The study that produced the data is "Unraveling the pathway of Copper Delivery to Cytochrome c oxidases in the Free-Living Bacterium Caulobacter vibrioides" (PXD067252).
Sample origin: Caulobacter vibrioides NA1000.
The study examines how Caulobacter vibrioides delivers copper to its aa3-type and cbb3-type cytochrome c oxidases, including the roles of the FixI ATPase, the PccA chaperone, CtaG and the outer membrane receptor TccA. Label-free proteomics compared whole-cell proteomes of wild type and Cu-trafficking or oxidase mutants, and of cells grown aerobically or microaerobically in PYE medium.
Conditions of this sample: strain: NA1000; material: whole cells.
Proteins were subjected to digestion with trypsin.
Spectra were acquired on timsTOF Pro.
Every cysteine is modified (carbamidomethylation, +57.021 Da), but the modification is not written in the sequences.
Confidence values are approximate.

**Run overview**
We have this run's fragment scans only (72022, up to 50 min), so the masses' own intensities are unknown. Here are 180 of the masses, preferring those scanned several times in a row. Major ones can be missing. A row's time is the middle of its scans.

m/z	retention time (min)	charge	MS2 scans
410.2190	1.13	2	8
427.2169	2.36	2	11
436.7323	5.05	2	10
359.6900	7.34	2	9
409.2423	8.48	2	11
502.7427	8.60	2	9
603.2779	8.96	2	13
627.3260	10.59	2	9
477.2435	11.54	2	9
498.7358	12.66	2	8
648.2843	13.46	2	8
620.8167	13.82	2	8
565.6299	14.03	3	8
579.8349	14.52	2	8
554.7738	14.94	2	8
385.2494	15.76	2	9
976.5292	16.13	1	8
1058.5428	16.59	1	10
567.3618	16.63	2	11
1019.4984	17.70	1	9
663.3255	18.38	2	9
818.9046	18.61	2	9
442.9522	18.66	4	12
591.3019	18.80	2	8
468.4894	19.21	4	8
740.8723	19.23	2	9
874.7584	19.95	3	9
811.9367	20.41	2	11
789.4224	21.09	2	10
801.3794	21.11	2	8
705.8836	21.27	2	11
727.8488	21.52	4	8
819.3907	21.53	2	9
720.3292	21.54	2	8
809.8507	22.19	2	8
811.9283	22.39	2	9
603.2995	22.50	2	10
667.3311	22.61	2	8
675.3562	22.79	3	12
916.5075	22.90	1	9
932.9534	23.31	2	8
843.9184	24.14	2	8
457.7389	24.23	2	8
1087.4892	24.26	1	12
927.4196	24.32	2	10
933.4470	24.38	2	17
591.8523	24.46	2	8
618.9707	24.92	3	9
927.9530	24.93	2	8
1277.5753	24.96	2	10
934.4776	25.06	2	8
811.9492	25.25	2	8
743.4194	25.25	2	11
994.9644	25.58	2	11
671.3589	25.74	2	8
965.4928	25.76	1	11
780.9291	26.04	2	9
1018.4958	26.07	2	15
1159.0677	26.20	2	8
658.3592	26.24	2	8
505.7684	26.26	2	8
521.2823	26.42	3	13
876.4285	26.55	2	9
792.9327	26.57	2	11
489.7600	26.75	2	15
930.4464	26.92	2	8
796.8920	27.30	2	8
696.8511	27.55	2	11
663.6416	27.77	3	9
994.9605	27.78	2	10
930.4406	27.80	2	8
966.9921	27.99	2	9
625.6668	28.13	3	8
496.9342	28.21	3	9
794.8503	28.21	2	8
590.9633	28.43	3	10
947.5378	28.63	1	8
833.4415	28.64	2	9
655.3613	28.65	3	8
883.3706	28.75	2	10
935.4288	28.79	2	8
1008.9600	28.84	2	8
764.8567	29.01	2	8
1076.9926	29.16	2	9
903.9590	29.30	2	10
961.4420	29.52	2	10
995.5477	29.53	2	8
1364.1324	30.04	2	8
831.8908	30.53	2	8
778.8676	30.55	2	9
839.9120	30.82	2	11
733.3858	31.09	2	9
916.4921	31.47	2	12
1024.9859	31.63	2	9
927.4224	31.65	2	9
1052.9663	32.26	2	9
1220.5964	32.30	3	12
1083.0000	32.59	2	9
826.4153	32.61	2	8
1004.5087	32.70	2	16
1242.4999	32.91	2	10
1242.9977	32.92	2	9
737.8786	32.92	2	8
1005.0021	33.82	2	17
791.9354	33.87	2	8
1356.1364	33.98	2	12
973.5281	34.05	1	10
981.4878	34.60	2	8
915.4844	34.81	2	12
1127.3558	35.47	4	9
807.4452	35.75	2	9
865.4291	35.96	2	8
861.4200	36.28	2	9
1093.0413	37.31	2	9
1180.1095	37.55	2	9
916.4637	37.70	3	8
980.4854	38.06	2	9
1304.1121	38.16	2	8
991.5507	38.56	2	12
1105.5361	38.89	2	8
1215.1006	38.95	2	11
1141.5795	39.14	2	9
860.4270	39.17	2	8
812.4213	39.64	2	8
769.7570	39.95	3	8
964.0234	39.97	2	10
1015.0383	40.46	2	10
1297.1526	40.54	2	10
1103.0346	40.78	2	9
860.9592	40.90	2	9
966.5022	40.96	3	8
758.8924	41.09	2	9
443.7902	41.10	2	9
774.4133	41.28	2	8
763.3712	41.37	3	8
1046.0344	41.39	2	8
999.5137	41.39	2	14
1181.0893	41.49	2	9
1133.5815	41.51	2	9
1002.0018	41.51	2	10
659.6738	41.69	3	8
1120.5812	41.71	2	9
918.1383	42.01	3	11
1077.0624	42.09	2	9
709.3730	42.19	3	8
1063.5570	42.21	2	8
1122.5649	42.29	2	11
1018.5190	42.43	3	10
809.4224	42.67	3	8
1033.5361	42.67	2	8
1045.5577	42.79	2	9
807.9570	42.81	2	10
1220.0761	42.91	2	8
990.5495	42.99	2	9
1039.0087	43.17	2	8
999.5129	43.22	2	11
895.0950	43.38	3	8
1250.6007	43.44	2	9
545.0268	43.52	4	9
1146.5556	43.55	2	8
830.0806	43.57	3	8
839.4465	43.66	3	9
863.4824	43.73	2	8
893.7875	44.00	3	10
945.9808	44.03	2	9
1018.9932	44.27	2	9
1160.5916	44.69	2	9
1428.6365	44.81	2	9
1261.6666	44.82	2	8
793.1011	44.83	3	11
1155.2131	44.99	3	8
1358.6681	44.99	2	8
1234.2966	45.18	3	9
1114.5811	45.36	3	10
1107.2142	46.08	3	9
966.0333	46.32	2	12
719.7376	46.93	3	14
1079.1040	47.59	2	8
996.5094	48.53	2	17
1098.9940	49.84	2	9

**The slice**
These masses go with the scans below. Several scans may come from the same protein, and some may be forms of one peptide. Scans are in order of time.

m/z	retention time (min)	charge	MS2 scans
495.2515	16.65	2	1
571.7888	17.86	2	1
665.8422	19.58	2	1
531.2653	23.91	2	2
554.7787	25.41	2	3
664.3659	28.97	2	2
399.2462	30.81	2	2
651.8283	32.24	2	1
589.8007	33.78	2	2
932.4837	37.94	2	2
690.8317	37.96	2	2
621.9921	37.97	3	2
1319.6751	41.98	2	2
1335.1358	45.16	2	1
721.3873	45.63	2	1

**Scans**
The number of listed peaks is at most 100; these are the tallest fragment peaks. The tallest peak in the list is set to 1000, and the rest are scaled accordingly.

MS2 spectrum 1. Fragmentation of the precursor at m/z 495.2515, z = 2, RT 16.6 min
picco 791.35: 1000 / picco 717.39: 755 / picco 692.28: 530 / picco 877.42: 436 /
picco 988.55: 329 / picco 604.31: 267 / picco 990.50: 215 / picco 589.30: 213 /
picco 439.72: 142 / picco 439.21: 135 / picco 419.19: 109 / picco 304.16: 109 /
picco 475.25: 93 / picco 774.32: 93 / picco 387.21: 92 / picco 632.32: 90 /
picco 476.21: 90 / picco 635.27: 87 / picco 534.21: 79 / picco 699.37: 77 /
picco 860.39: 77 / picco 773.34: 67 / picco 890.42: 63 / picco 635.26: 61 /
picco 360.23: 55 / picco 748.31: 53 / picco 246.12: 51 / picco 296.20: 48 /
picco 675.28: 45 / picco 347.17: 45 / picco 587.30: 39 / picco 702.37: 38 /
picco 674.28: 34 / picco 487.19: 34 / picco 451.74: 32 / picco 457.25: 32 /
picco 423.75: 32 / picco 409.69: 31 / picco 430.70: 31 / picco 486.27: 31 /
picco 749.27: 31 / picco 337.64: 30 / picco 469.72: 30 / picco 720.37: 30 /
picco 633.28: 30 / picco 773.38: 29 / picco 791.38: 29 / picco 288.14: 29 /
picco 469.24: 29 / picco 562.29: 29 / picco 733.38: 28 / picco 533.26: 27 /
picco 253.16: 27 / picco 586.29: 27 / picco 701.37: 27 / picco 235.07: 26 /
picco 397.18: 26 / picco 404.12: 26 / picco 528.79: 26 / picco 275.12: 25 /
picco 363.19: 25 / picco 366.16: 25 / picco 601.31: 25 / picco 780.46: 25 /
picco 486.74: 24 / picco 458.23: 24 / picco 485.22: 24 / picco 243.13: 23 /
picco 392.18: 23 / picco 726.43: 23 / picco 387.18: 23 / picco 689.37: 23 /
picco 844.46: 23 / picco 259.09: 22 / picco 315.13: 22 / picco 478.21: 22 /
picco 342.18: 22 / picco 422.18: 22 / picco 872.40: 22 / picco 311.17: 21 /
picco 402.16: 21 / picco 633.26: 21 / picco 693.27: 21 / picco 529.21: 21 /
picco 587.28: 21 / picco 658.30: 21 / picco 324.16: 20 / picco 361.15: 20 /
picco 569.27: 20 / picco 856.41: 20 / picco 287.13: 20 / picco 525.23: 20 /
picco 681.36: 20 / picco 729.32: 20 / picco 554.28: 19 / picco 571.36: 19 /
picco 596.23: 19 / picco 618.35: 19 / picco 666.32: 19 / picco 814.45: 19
Marked peaks: 304.16 y(2); 419.19 y(3); 534.21 y(4); 635.27 y(5); 692.28 y(6); 791.35 y(7); 890.42 y(8); 287.13 y(2)-NH3; 402.16 y(3)-NH3; 674.28 y(6)-H2O; 337.64 y(6)-H2O^2+; 773.34 y(7)-H2O; 774.32 y(7)-NH3; 387.18 y(7)-H2O^2+; 872.40 y(8)-H2O; 486.74 parent-NH3^2+
Best hit: VVVGTDDER, 90%
From: UDP-glucose 6-dehydrogenase (CCNA_02464, A0A0H3C951)

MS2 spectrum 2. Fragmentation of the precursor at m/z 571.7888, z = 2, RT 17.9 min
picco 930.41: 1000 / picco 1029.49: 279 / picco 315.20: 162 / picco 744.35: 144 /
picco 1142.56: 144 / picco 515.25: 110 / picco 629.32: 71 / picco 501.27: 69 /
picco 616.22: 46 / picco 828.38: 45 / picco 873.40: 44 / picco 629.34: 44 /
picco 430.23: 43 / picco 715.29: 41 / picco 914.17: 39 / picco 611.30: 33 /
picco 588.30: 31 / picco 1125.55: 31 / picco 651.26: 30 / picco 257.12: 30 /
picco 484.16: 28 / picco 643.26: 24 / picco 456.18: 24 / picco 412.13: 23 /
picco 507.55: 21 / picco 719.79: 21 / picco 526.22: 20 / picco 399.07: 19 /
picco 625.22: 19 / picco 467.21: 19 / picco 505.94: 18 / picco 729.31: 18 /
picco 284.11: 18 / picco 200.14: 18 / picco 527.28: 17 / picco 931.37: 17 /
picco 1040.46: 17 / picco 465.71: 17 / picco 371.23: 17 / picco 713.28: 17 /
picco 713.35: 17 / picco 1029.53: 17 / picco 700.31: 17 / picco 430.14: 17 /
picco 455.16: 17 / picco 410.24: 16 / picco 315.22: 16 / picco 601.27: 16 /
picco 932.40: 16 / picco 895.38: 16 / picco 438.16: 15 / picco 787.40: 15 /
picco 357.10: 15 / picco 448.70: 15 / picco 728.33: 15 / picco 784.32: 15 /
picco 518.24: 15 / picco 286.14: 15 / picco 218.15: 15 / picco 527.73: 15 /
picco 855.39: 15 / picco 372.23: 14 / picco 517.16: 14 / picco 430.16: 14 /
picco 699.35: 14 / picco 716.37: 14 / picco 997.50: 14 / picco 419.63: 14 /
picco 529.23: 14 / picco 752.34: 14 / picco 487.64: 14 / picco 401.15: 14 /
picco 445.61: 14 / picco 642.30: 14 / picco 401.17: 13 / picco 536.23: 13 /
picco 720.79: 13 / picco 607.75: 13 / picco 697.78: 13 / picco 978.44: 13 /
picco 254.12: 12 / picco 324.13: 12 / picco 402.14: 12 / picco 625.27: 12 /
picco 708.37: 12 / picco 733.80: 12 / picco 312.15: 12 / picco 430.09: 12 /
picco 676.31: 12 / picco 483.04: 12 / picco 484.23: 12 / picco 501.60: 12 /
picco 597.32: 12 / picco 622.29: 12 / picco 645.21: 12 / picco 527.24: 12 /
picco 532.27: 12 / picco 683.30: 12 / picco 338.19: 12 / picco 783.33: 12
Marked peaks: 218.15 y(2); 315.20 y(3); 430.23 y(4); 501.27 y(5); 629.32 y(6); 744.35 y(7); 873.40 y(8); 930.41 y(9); 465.71 y(9)^2+; 1029.49 y(10); 515.25 y(10)^2+; 642.30 b(6); 713.35 b(7); 828.38 b(8); 200.14 y(2)-H2O; 855.39 y(8)-H2O; 625.27 b(6)-NH3; 978.44 b(10)-H2O; 286.14 int(VGE); 401.17 int(VGED); 430.16 int(GEDQ)
Best hit: IVGEDQADPAK, 99%
From: Transcription elongation factor GreB (greB, A0A0H3C8P2)

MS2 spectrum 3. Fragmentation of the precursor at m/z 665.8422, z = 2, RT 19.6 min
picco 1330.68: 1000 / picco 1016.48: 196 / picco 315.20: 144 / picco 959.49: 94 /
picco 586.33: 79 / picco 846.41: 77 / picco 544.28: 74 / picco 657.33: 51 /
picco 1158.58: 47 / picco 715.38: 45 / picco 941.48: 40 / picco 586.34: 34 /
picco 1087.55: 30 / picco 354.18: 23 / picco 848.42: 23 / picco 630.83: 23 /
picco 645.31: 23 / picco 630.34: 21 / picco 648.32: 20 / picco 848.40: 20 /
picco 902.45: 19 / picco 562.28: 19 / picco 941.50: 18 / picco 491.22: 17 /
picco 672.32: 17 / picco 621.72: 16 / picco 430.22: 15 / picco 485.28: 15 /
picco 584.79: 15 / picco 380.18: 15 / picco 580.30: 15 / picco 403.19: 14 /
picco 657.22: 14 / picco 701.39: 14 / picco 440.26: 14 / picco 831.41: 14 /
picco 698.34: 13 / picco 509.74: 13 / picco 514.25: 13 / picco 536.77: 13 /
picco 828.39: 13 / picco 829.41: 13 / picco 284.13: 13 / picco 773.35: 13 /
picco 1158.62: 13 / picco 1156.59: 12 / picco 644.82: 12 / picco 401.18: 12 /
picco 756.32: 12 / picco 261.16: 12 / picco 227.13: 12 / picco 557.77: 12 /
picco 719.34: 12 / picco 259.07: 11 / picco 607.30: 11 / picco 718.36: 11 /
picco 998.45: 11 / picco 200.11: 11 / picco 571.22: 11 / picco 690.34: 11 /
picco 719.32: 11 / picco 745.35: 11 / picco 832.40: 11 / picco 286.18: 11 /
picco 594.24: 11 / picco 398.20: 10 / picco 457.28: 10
Marked peaks: 315.20 y(3); 430.22 y(4); 586.33 y(5); 715.38 y(6); 846.41 y(7); 959.49 y(8); 1087.55 y(9); 544.28 y(9)^2+; 1158.58 y(10); 485.28 b(5); 745.35 b(7); 1016.48 b(9); 698.34 y(6)-NH3; 828.39 y(7)-H2O; 941.48 y(8)-H2O; 354.18 b(4)-H2O; 998.45 b(9)-H2O; 457.28 a(5); 657.33 parent-NH3^2+; 1330.68 parent; 284.13 int(DPA); 401.18 int(ERD)
Best hit: ATAQLMERDPAK, 99%
From: Transcription elongation factor GreB (greB, A0A0H3C8P2)

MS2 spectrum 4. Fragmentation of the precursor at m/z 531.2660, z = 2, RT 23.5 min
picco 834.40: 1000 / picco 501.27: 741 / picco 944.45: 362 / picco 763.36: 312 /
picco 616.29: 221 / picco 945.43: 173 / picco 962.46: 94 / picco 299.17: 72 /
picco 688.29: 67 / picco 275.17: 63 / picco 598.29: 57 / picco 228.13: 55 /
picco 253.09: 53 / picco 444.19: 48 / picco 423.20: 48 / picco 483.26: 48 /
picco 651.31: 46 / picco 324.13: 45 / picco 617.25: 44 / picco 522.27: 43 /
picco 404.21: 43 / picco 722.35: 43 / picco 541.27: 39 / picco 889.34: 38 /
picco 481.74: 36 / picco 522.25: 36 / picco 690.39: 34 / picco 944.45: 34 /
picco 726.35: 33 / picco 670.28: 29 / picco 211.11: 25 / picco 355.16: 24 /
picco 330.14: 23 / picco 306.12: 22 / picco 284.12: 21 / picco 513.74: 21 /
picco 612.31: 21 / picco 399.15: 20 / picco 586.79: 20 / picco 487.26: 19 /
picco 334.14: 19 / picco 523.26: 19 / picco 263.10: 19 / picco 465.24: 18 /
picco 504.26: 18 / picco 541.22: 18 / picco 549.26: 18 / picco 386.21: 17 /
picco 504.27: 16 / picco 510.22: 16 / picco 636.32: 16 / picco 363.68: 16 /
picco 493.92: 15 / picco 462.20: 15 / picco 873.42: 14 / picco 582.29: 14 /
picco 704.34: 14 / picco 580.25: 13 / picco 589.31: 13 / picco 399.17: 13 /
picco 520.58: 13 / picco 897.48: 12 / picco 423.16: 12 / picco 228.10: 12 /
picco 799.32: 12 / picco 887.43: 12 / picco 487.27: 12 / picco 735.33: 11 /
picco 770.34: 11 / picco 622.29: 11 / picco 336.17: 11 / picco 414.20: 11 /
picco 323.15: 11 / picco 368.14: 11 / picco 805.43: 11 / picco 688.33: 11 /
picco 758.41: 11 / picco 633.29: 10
Marked peaks: 275.17 y(3); 404.21 y(4); 501.27 y(5); 616.29 y(6); 763.36 y(7); 834.40 y(8); 962.46 y(9); 481.74 y(9)^2+; 228.13 b(2); 299.17 b(3); 386.21 y(4)-H2O; 483.26 y(5)-H2O; 598.29 y(6)-H2O; 944.45 y(9)-H2O; 945.43 y(9)-NH3; 211.11 b(2)-NH3; 770.34 b(7)-NH3; 284.12 int(PEG); 334.14 int(AFD); 355.16 int(PEGA); 462.20 int(QAFD)
Best hit: VQAFDPEGAK, 99%
From: UDP-glucose 6-dehydrogenase (CCNA_02464, A0A0H3C951)
Another precursor seems to contribute: DHAVVEAFNAHAADK/3 at m/z 532.26, with 253.09 b(2); 324.13 b(3); 423.20 b(4); 522.27 b(5); 541.27 y(5); 612.31 y(6); 651.31 b(6); 722.35 b(7); 726.35 y(7); 873.42 y(8); 944.45 y(9)

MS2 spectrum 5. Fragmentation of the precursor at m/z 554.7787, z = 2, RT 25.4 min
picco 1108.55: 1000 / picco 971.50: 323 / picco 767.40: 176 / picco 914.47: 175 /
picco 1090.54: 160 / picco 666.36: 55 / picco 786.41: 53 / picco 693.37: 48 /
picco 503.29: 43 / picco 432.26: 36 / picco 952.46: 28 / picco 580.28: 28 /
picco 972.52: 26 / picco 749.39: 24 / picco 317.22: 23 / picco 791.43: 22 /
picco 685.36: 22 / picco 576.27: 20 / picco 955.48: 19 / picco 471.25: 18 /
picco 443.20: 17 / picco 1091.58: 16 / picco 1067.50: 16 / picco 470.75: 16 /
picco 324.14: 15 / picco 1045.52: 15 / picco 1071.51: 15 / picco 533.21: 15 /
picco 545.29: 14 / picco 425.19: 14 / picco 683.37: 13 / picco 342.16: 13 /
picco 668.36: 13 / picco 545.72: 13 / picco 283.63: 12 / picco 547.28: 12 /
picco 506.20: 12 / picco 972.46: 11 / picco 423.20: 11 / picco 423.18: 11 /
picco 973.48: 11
Marked peaks: 432.26 y(4); 503.29 y(5); 666.36 y(6); 767.40 y(7); 914.47 y(8); 971.50 y(9); 342.16 b(3); 443.20 b(4); 749.39 y(7)-H2O; 324.14 b(3)-H2O; 425.19 b(4)-H2O; 1108.55 parent; 423.18 int(TYAS)
Best hit: HGFTYASIGR, 99%
From: UDP-glucose 6-dehydrogenase (CCNA_02464, A0A0H3C951)

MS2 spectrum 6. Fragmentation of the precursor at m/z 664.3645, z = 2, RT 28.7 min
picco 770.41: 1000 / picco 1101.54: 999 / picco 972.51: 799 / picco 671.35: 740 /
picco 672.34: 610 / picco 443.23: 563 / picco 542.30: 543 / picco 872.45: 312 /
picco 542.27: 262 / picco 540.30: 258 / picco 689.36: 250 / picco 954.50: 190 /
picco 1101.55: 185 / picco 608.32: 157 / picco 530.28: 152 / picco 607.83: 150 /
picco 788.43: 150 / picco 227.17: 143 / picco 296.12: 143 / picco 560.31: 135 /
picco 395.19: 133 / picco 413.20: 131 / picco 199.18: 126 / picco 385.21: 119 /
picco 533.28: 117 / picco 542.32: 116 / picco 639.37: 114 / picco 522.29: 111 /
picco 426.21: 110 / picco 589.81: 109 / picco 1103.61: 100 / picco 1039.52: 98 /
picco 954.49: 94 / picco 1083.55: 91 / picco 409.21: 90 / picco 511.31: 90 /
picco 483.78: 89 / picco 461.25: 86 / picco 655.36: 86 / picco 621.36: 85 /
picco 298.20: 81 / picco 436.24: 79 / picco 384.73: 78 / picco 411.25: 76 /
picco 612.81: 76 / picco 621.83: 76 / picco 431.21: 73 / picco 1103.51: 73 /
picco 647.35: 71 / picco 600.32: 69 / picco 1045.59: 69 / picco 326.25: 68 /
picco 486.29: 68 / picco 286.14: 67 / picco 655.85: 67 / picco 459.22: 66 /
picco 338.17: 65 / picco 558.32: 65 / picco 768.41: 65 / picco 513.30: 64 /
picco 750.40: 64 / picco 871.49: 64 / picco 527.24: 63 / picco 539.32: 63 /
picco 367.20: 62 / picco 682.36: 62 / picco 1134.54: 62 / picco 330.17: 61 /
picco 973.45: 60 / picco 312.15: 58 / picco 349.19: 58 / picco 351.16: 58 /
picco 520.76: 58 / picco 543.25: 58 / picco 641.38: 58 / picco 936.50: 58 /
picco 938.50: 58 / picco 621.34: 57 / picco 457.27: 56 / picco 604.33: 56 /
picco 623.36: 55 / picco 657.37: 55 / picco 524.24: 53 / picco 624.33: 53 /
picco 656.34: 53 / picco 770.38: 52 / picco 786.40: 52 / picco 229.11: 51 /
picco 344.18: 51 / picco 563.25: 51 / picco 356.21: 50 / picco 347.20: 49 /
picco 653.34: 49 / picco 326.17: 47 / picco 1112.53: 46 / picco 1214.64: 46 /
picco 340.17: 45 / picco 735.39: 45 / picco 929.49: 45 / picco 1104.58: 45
Marked peaks: 443.23 y(4); 542.30 y(5); 671.35 y(6); 770.41 y(7); 436.24 y(8)^2+; 972.51 y(9); 1101.55 y(10); 1214.64 y(11); 607.83 y(11)^2+; 227.17 b(2); 356.21 b(3); 457.27 b(4); 558.32 b(5); 657.37 b(6); 426.21 y(4)-NH3; 653.34 y(6)-H2O; 954.50 y(9)-H2O; 1083.55 y(10)-H2O; 542.27 y(10)-H2O^2+; 540.30 b(5)-H2O; 639.37 b(6)-H2O; 768.41 b(7)-H2O; 199.18 a(2); 655.36 parent-H2O^2+; 655.85 parent-NH3^2+; 312.15 int(TVE-H2O); 330.17 int(TVE); 431.21 int(ETTV)
Best hit: LIETTVEVNT[-18.0106]AR, 35%; alternatively LIETT[-18.0106]VEVNTAR, 20%; alternatively LIETTVE[-18.0106]VNTAR, 20%; alternatively LIET[-18.0106]TVEVNTAR, 5%; alternatively anything else, 20%
From: UDP-glucose 6-dehydrogenase (CCNA_02464, A0A0H3C951)

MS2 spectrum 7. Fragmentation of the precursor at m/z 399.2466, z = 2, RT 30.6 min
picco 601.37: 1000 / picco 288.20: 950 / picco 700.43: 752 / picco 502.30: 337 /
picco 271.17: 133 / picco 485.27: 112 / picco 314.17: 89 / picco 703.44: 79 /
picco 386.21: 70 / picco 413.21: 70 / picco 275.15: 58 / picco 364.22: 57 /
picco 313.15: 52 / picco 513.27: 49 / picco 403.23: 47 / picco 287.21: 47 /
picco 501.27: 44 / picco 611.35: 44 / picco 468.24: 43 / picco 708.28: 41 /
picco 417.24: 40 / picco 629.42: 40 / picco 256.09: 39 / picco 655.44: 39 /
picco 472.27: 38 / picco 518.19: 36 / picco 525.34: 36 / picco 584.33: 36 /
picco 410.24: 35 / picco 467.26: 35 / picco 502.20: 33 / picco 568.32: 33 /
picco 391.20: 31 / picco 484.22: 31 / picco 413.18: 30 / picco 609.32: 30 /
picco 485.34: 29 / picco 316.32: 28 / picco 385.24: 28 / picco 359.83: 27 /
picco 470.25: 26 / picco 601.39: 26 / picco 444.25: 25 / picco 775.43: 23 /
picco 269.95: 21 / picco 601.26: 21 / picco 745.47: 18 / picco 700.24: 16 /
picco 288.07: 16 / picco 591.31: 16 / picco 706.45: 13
Marked peaks: 288.20 y(2); 403.23 y(3); 502.30 y(4); 601.37 y(5); 700.43 y(6); 271.17 y(2)-NH3; 386.21 y(3)-NH3; 485.27 y(4)-NH3; 584.33 y(5)-NH3; 314.17 int(VVD)
Best hit: PVVVDLR, 99%
From: UDP-glucose 6-dehydrogenase (CCNA_02464, A0A0H3C951)

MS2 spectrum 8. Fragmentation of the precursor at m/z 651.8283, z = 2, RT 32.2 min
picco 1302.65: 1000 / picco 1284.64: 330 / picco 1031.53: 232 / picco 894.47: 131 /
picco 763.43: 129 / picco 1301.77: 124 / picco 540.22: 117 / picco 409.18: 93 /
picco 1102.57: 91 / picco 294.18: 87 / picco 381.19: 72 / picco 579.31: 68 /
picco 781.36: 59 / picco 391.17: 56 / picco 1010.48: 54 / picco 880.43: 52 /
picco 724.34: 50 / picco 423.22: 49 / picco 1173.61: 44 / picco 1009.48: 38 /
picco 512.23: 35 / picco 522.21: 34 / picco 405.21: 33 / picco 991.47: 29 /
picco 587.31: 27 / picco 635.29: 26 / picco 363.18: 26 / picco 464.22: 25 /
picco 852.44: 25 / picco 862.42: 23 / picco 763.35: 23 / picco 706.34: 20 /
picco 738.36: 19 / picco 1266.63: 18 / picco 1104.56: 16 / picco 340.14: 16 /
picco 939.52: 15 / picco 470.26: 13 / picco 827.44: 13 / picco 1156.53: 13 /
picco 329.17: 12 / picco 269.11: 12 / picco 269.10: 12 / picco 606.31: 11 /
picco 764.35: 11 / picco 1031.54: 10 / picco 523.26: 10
Marked peaks: 294.18 y(2); 423.22 y(3); 579.31 y(5); 763.43 y(7); 894.47 y(8); 1031.53 y(9); 1102.57 y(10); 1173.61 y(11); 587.31 y(11)^2+; 409.18 b(4); 540.22 b(5); 724.34 b(7); 781.36 b(8); 880.43 b(9); 1009.48 b(10); 1156.53 b(11); 405.21 y(3)-H2O; 391.17 b(4)-H2O; 522.21 b(5)-H2O; 635.29 b(6)-H2O; 706.34 b(7)-H2O; 763.35 b(8)-H2O; 862.42 b(9)-H2O; 991.47 b(10)-H2O; 381.19 a(4); 512.23 a(5); 852.44 a(9); 1302.65 parent; 269.11 int(HM); 340.14 int(AHM)
Best hit: EAAHMLAGVEFK, 99%
From: UDP-glucose 6-dehydrogenase (CCNA_02464, A0A0H3C951)

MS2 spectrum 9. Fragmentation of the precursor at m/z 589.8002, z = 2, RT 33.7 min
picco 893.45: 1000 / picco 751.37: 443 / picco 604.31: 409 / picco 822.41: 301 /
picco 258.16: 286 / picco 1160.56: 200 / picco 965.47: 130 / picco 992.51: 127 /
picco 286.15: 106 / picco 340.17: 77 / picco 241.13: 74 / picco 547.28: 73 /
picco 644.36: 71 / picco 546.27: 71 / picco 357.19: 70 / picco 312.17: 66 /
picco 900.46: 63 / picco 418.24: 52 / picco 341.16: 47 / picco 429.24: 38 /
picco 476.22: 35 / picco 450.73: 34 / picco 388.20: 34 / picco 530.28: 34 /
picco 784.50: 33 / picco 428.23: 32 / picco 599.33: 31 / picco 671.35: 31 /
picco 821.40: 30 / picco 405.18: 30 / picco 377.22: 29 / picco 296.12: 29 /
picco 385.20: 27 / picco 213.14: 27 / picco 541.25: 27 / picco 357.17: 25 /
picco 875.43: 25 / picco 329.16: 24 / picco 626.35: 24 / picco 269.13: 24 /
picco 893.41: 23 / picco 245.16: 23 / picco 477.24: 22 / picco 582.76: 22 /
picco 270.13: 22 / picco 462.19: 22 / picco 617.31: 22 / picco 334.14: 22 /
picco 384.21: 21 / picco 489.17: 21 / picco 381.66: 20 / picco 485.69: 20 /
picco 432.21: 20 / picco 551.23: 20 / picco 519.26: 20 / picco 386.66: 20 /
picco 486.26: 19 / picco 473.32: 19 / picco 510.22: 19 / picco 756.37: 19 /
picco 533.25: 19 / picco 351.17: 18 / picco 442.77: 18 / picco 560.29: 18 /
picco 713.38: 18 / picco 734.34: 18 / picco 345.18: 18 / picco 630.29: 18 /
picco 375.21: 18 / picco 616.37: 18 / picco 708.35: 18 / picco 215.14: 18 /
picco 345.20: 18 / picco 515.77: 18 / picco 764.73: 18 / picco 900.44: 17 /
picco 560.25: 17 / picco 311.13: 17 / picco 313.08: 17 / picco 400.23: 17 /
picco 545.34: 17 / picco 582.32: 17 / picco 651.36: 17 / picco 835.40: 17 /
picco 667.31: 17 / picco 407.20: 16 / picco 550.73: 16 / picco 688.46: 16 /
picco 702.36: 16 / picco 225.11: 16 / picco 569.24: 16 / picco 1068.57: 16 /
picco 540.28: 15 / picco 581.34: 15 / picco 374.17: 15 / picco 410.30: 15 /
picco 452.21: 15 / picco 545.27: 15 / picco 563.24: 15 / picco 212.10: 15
Marked peaks: 418.24 y(4); 547.28 y(5); 604.31 y(6); 751.37 y(7); 822.41 y(8); 893.45 y(9); 992.51 y(10); 286.15 b(2); 357.19 b(3); 428.23 b(4); 400.23 y(4)-H2O; 734.34 y(7)-NH3; 875.43 y(9)-H2O; 258.16 a(2); 334.14 int(FGE); 405.18 int(AFGE)
Best hit: WVAAFGEATAR, 99%
From: 16S rRNA m5C methyltransferase RsmB (rsmB, A0A0H3C582)

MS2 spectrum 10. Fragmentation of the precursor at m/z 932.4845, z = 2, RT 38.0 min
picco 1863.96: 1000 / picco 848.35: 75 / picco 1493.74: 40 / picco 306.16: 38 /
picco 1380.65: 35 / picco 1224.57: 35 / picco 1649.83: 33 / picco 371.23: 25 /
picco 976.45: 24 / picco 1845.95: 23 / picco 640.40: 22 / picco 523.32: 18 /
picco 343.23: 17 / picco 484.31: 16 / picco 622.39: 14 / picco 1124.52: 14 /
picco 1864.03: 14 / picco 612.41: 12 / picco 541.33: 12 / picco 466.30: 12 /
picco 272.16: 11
Marked peaks: 306.16 y(2); 848.35 y(7); 976.45 y(8); 1224.57 y(10); 1380.65 y(12); 1493.74 y(13); 1649.83 y(15); 272.16 b(3); 371.23 b(4); 484.31 b(5); 541.33 b(6); 640.40 b(7); 466.30 b(5)-H2O; 523.32 b(6)-H2O; 622.39 b(7)-H2O; 343.23 a(4); 612.41 a(7); 1863.96 parent
Best hit: TIGVLGVTFKPNTDDMR, 99%
From: UDP-glucose 6-dehydrogenase (CCNA_02464, A0A0H3C951)

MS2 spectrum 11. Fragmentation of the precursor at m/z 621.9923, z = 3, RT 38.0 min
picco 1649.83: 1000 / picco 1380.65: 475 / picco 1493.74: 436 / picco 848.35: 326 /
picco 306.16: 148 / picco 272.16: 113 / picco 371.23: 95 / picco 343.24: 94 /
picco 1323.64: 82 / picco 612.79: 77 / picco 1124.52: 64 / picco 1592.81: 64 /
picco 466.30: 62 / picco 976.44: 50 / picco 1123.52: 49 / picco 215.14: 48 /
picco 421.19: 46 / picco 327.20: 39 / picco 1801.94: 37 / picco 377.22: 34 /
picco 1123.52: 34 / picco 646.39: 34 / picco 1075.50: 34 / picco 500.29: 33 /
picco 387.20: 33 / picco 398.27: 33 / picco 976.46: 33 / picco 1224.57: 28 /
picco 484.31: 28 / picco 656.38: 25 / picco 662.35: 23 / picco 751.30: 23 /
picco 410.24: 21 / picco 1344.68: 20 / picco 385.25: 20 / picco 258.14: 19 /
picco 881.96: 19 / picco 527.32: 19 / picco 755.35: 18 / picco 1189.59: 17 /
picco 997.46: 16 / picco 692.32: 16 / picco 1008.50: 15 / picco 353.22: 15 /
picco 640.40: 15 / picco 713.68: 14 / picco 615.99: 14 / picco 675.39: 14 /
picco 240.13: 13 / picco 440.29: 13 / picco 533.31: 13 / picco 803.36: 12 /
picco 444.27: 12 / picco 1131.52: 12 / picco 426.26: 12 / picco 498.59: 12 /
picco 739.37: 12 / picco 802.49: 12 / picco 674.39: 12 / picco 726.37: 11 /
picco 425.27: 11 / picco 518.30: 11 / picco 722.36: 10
The same neutral mass as scan 10, at another charge and at about the same time. The peaks in common include scan 10's b(7), y(2), y(7), y(8), y(10), y(12), y(13) and y(15).
Marked peaks: 306.16 y(2); 421.19 y(3); 751.30 y(6); 848.35 y(7); 976.46 y(8); 1123.52 y(9); 1224.57 y(10); 612.79 y(10)^2+; 1323.64 y(11); 1380.65 y(12); 1493.74 y(13); 1592.81 y(14); 1649.83 y(15); 881.96 y(16)^2+; 215.14 b(2); 272.16 b(3); 371.23 b(4); 484.31 b(5); 640.40 b(7); 353.22 b(4)-H2O; 466.30 b(5)-H2O; 500.29 b(10)-NH3^2+; 656.38 b(13)-NH3^2+; 343.24 a(4); 615.99 parent-H2O^3+; 240.13 int(GVT-H2O); 258.14 int(GVT); 327.20 int(GVLG); 377.22 int(TFK); 1124.52 y(9) 13C
Best hit: TIGVLGVTFKPNTDDMR, 99%
From: UDP-glucose 6-dehydrogenase (CCNA_02464, A0A0H3C951)

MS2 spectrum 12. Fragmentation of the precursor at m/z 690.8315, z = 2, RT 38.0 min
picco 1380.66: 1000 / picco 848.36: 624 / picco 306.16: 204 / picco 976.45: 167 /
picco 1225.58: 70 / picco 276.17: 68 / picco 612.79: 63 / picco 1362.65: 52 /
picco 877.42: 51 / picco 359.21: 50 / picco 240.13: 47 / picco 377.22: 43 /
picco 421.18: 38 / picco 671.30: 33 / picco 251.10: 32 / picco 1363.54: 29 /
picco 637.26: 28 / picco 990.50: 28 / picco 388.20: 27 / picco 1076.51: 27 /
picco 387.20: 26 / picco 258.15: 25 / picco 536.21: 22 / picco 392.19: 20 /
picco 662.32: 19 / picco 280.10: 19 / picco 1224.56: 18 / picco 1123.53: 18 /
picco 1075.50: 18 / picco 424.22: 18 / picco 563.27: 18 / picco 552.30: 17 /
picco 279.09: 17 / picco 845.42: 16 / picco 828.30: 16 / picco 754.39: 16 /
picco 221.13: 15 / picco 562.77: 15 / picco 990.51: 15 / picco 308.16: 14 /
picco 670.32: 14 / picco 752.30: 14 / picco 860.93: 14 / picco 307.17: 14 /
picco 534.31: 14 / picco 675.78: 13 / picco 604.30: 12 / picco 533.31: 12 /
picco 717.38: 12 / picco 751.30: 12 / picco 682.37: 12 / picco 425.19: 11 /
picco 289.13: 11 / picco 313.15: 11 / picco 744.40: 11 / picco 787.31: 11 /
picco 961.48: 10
Relative to scan 10, this peptide measures about 483.31 Da lighter. Recurring here: that scan's y(2), y(7), y(8) and y(10).
Marked peaks: 306.16 y(2); 421.18 y(3); 536.21 y(4); 637.26 y(5); 751.30 y(6); 848.36 y(7); 976.45 y(8); 1123.53 y(9); 1224.56 y(10); 612.79 y(10)^2+; 662.32 y(11)^2+; 258.15 b(3); 533.31 b(5); 744.40 b(7); 1075.50 b(10); 289.13 y(2)-NH3; 240.13 b(3)-H2O; 387.20 b(4)-H2O; 307.17 b(6)-NH3^2+; 1380.66 parent; 276.17 int(FK); 313.15 int(PNT); 359.21 int(TFK-H2O); 377.22 int(TFK)
Best hit: GVTFKPNTDDMR, 99%
From: UDP-glucose 6-dehydrogenase (CCNA_02464, A0A0H3C951)

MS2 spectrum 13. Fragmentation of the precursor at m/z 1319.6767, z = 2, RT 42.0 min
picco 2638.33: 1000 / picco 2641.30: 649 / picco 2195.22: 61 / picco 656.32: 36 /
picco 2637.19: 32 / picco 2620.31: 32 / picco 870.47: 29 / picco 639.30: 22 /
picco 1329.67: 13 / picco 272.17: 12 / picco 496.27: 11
Marked peaks: 272.17 y(2); 870.47 y(8); 1329.67 y(13); 656.32 b(6); 639.30 b(6)-NH3; 2638.33 parent
Best hit: QDVALEPITAAEAPSAGFPEASLTPR, 60%; alternatively anything else, 40%
From: 16S rRNA m5C methyltransferase RsmB (rsmB, A0A0H3C582), if the peptide is right

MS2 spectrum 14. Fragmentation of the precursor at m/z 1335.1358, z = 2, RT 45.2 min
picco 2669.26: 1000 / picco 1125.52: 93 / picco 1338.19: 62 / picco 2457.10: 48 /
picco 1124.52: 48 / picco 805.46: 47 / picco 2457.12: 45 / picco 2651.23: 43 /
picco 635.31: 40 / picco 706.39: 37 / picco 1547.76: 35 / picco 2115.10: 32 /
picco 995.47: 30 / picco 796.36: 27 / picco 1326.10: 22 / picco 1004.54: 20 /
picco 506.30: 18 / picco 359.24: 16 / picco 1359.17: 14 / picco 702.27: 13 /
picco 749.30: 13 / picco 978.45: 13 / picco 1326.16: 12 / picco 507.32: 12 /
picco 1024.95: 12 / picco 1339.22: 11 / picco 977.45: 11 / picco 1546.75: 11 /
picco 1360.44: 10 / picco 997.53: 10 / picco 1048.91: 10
Marked peaks: 359.24 y(3); 506.30 y(4); 706.39 y(6); 805.46 y(7); 1004.54 y(9); 2457.10 y(21); 635.31 b(5); 995.47 b(8); 1124.52 b(9); 977.45 b(8)-H2O; 1326.10 parent-H2O^2+; 2669.26 parent
Best hit: LVYCVCSLEPEEGEAQVEAFLAR, 90%
From: 16S rRNA m5C methyltransferase RsmB (rsmB, A0A0H3C582)

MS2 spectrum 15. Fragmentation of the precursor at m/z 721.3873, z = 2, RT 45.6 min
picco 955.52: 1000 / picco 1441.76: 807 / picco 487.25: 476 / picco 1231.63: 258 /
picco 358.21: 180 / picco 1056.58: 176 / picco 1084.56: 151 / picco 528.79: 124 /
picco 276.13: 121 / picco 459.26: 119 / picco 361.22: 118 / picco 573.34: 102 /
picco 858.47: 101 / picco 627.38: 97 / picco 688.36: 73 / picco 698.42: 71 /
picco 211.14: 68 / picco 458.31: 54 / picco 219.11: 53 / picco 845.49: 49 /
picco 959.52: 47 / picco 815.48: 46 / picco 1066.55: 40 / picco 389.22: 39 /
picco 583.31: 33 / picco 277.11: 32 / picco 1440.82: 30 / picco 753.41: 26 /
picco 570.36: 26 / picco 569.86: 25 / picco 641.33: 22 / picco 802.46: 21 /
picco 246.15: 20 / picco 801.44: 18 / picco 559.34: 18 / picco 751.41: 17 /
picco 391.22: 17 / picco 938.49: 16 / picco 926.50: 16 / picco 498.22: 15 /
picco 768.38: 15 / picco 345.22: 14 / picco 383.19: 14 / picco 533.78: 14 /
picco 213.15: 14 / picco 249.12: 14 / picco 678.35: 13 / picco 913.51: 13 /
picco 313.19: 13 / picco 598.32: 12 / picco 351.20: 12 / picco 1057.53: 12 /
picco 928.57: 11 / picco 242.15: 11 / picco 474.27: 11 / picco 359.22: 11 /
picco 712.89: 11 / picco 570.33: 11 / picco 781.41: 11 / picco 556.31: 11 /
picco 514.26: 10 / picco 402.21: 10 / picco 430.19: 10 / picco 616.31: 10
Marked peaks: 345.22 y(3); 458.31 y(4); 573.34 y(5); 688.36 y(6); 801.44 y(7); 858.47 y(8); 955.52 y(9); 1084.56 y(10); 1231.63 y(11); 211.14 b(2); 358.21 b(3); 487.25 b(4); 641.33 b(6); 938.49 y(9)-NH3; 1066.55 y(10)-H2O; 533.78 y(10)-H2O^2+; 459.26 a(4); 1441.76 parent; 383.19 int(PGLD); 498.22 int(PGLDD)
Best hit: PIFEPGLDDLVAR, 99%
From: UDP-glucose 6-dehydrogenase (CCNA_02464, A0A0H3C951)

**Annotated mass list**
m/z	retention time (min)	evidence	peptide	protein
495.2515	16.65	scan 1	VVVGTDDER	UDP-glucose 6-dehydrogenase (A0A0H3C951)
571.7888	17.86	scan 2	IVGEDQADPAK	greB
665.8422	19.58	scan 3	ATAQLMERDPAK	greB
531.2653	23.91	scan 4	VQAFDPEGAK	UDP-glucose 6-dehydrogenase (A0A0H3C951)
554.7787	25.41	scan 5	HGFTYASIGR	UDP-glucose 6-dehydrogenase (A0A0H3C951)
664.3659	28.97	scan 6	LIETTVEVNT[-18.0106]AR (site uncertain)	UDP-glucose 6-dehydrogenase (A0A0H3C951)
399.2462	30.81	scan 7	PVVVDLR	UDP-glucose 6-dehydrogenase (A0A0H3C951)
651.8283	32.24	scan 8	EAAHMLAGVEFK	UDP-glucose 6-dehydrogenase (A0A0H3C951)
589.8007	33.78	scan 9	WVAAFGEATAR	rsmB
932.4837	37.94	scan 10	TIGVLGVTFKPNTDDMR	UDP-glucose 6-dehydrogenase (A0A0H3C951)
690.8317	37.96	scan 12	GVTFKPNTDDMR	UDP-glucose 6-dehydrogenase (A0A0H3C951)
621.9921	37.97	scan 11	TIGVLGVTFKPNTDDMR	UDP-glucose 6-dehydrogenase (A0A0H3C951)
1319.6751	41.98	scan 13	QDVALEPITAAEAPSAGFPEASLTPR (uncertain)	rsmB, if the peptide is right
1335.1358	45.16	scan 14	LVYCVCSLEPEEGEAQVEAFLAR	rsmB
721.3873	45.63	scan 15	PIFEPGLDDLVAR	UDP-glucose 6-dehydrogenase (A0A0H3C951)

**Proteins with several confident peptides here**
- Scans 1, 4, 5, 6, 7, 8, 10, 11, 12 and 15: 9 peptides of UDP-glucose 6-dehydrogenase (CCNA_02464, A0A0H3C951). These scans cover residues 45-57, 168-176, 284-295, 316-332, 350-371, 408-414 and 425-434 of its 435 residues.
- Scans 2 and 3: 2 peptides of Transcription elongation factor GreB (greB, A0A0H3C8P2). These scans cover residues 81-92 and 115-125 of its 160 residues.
- Scans 9 and 14: 2 peptides of 16S rRNA m5C methyltransferase RsmB (rsmB, A0A0H3C582). These scans cover residues 150-160 and 355-377 of its 429 residues. Scan 13 may belong here too.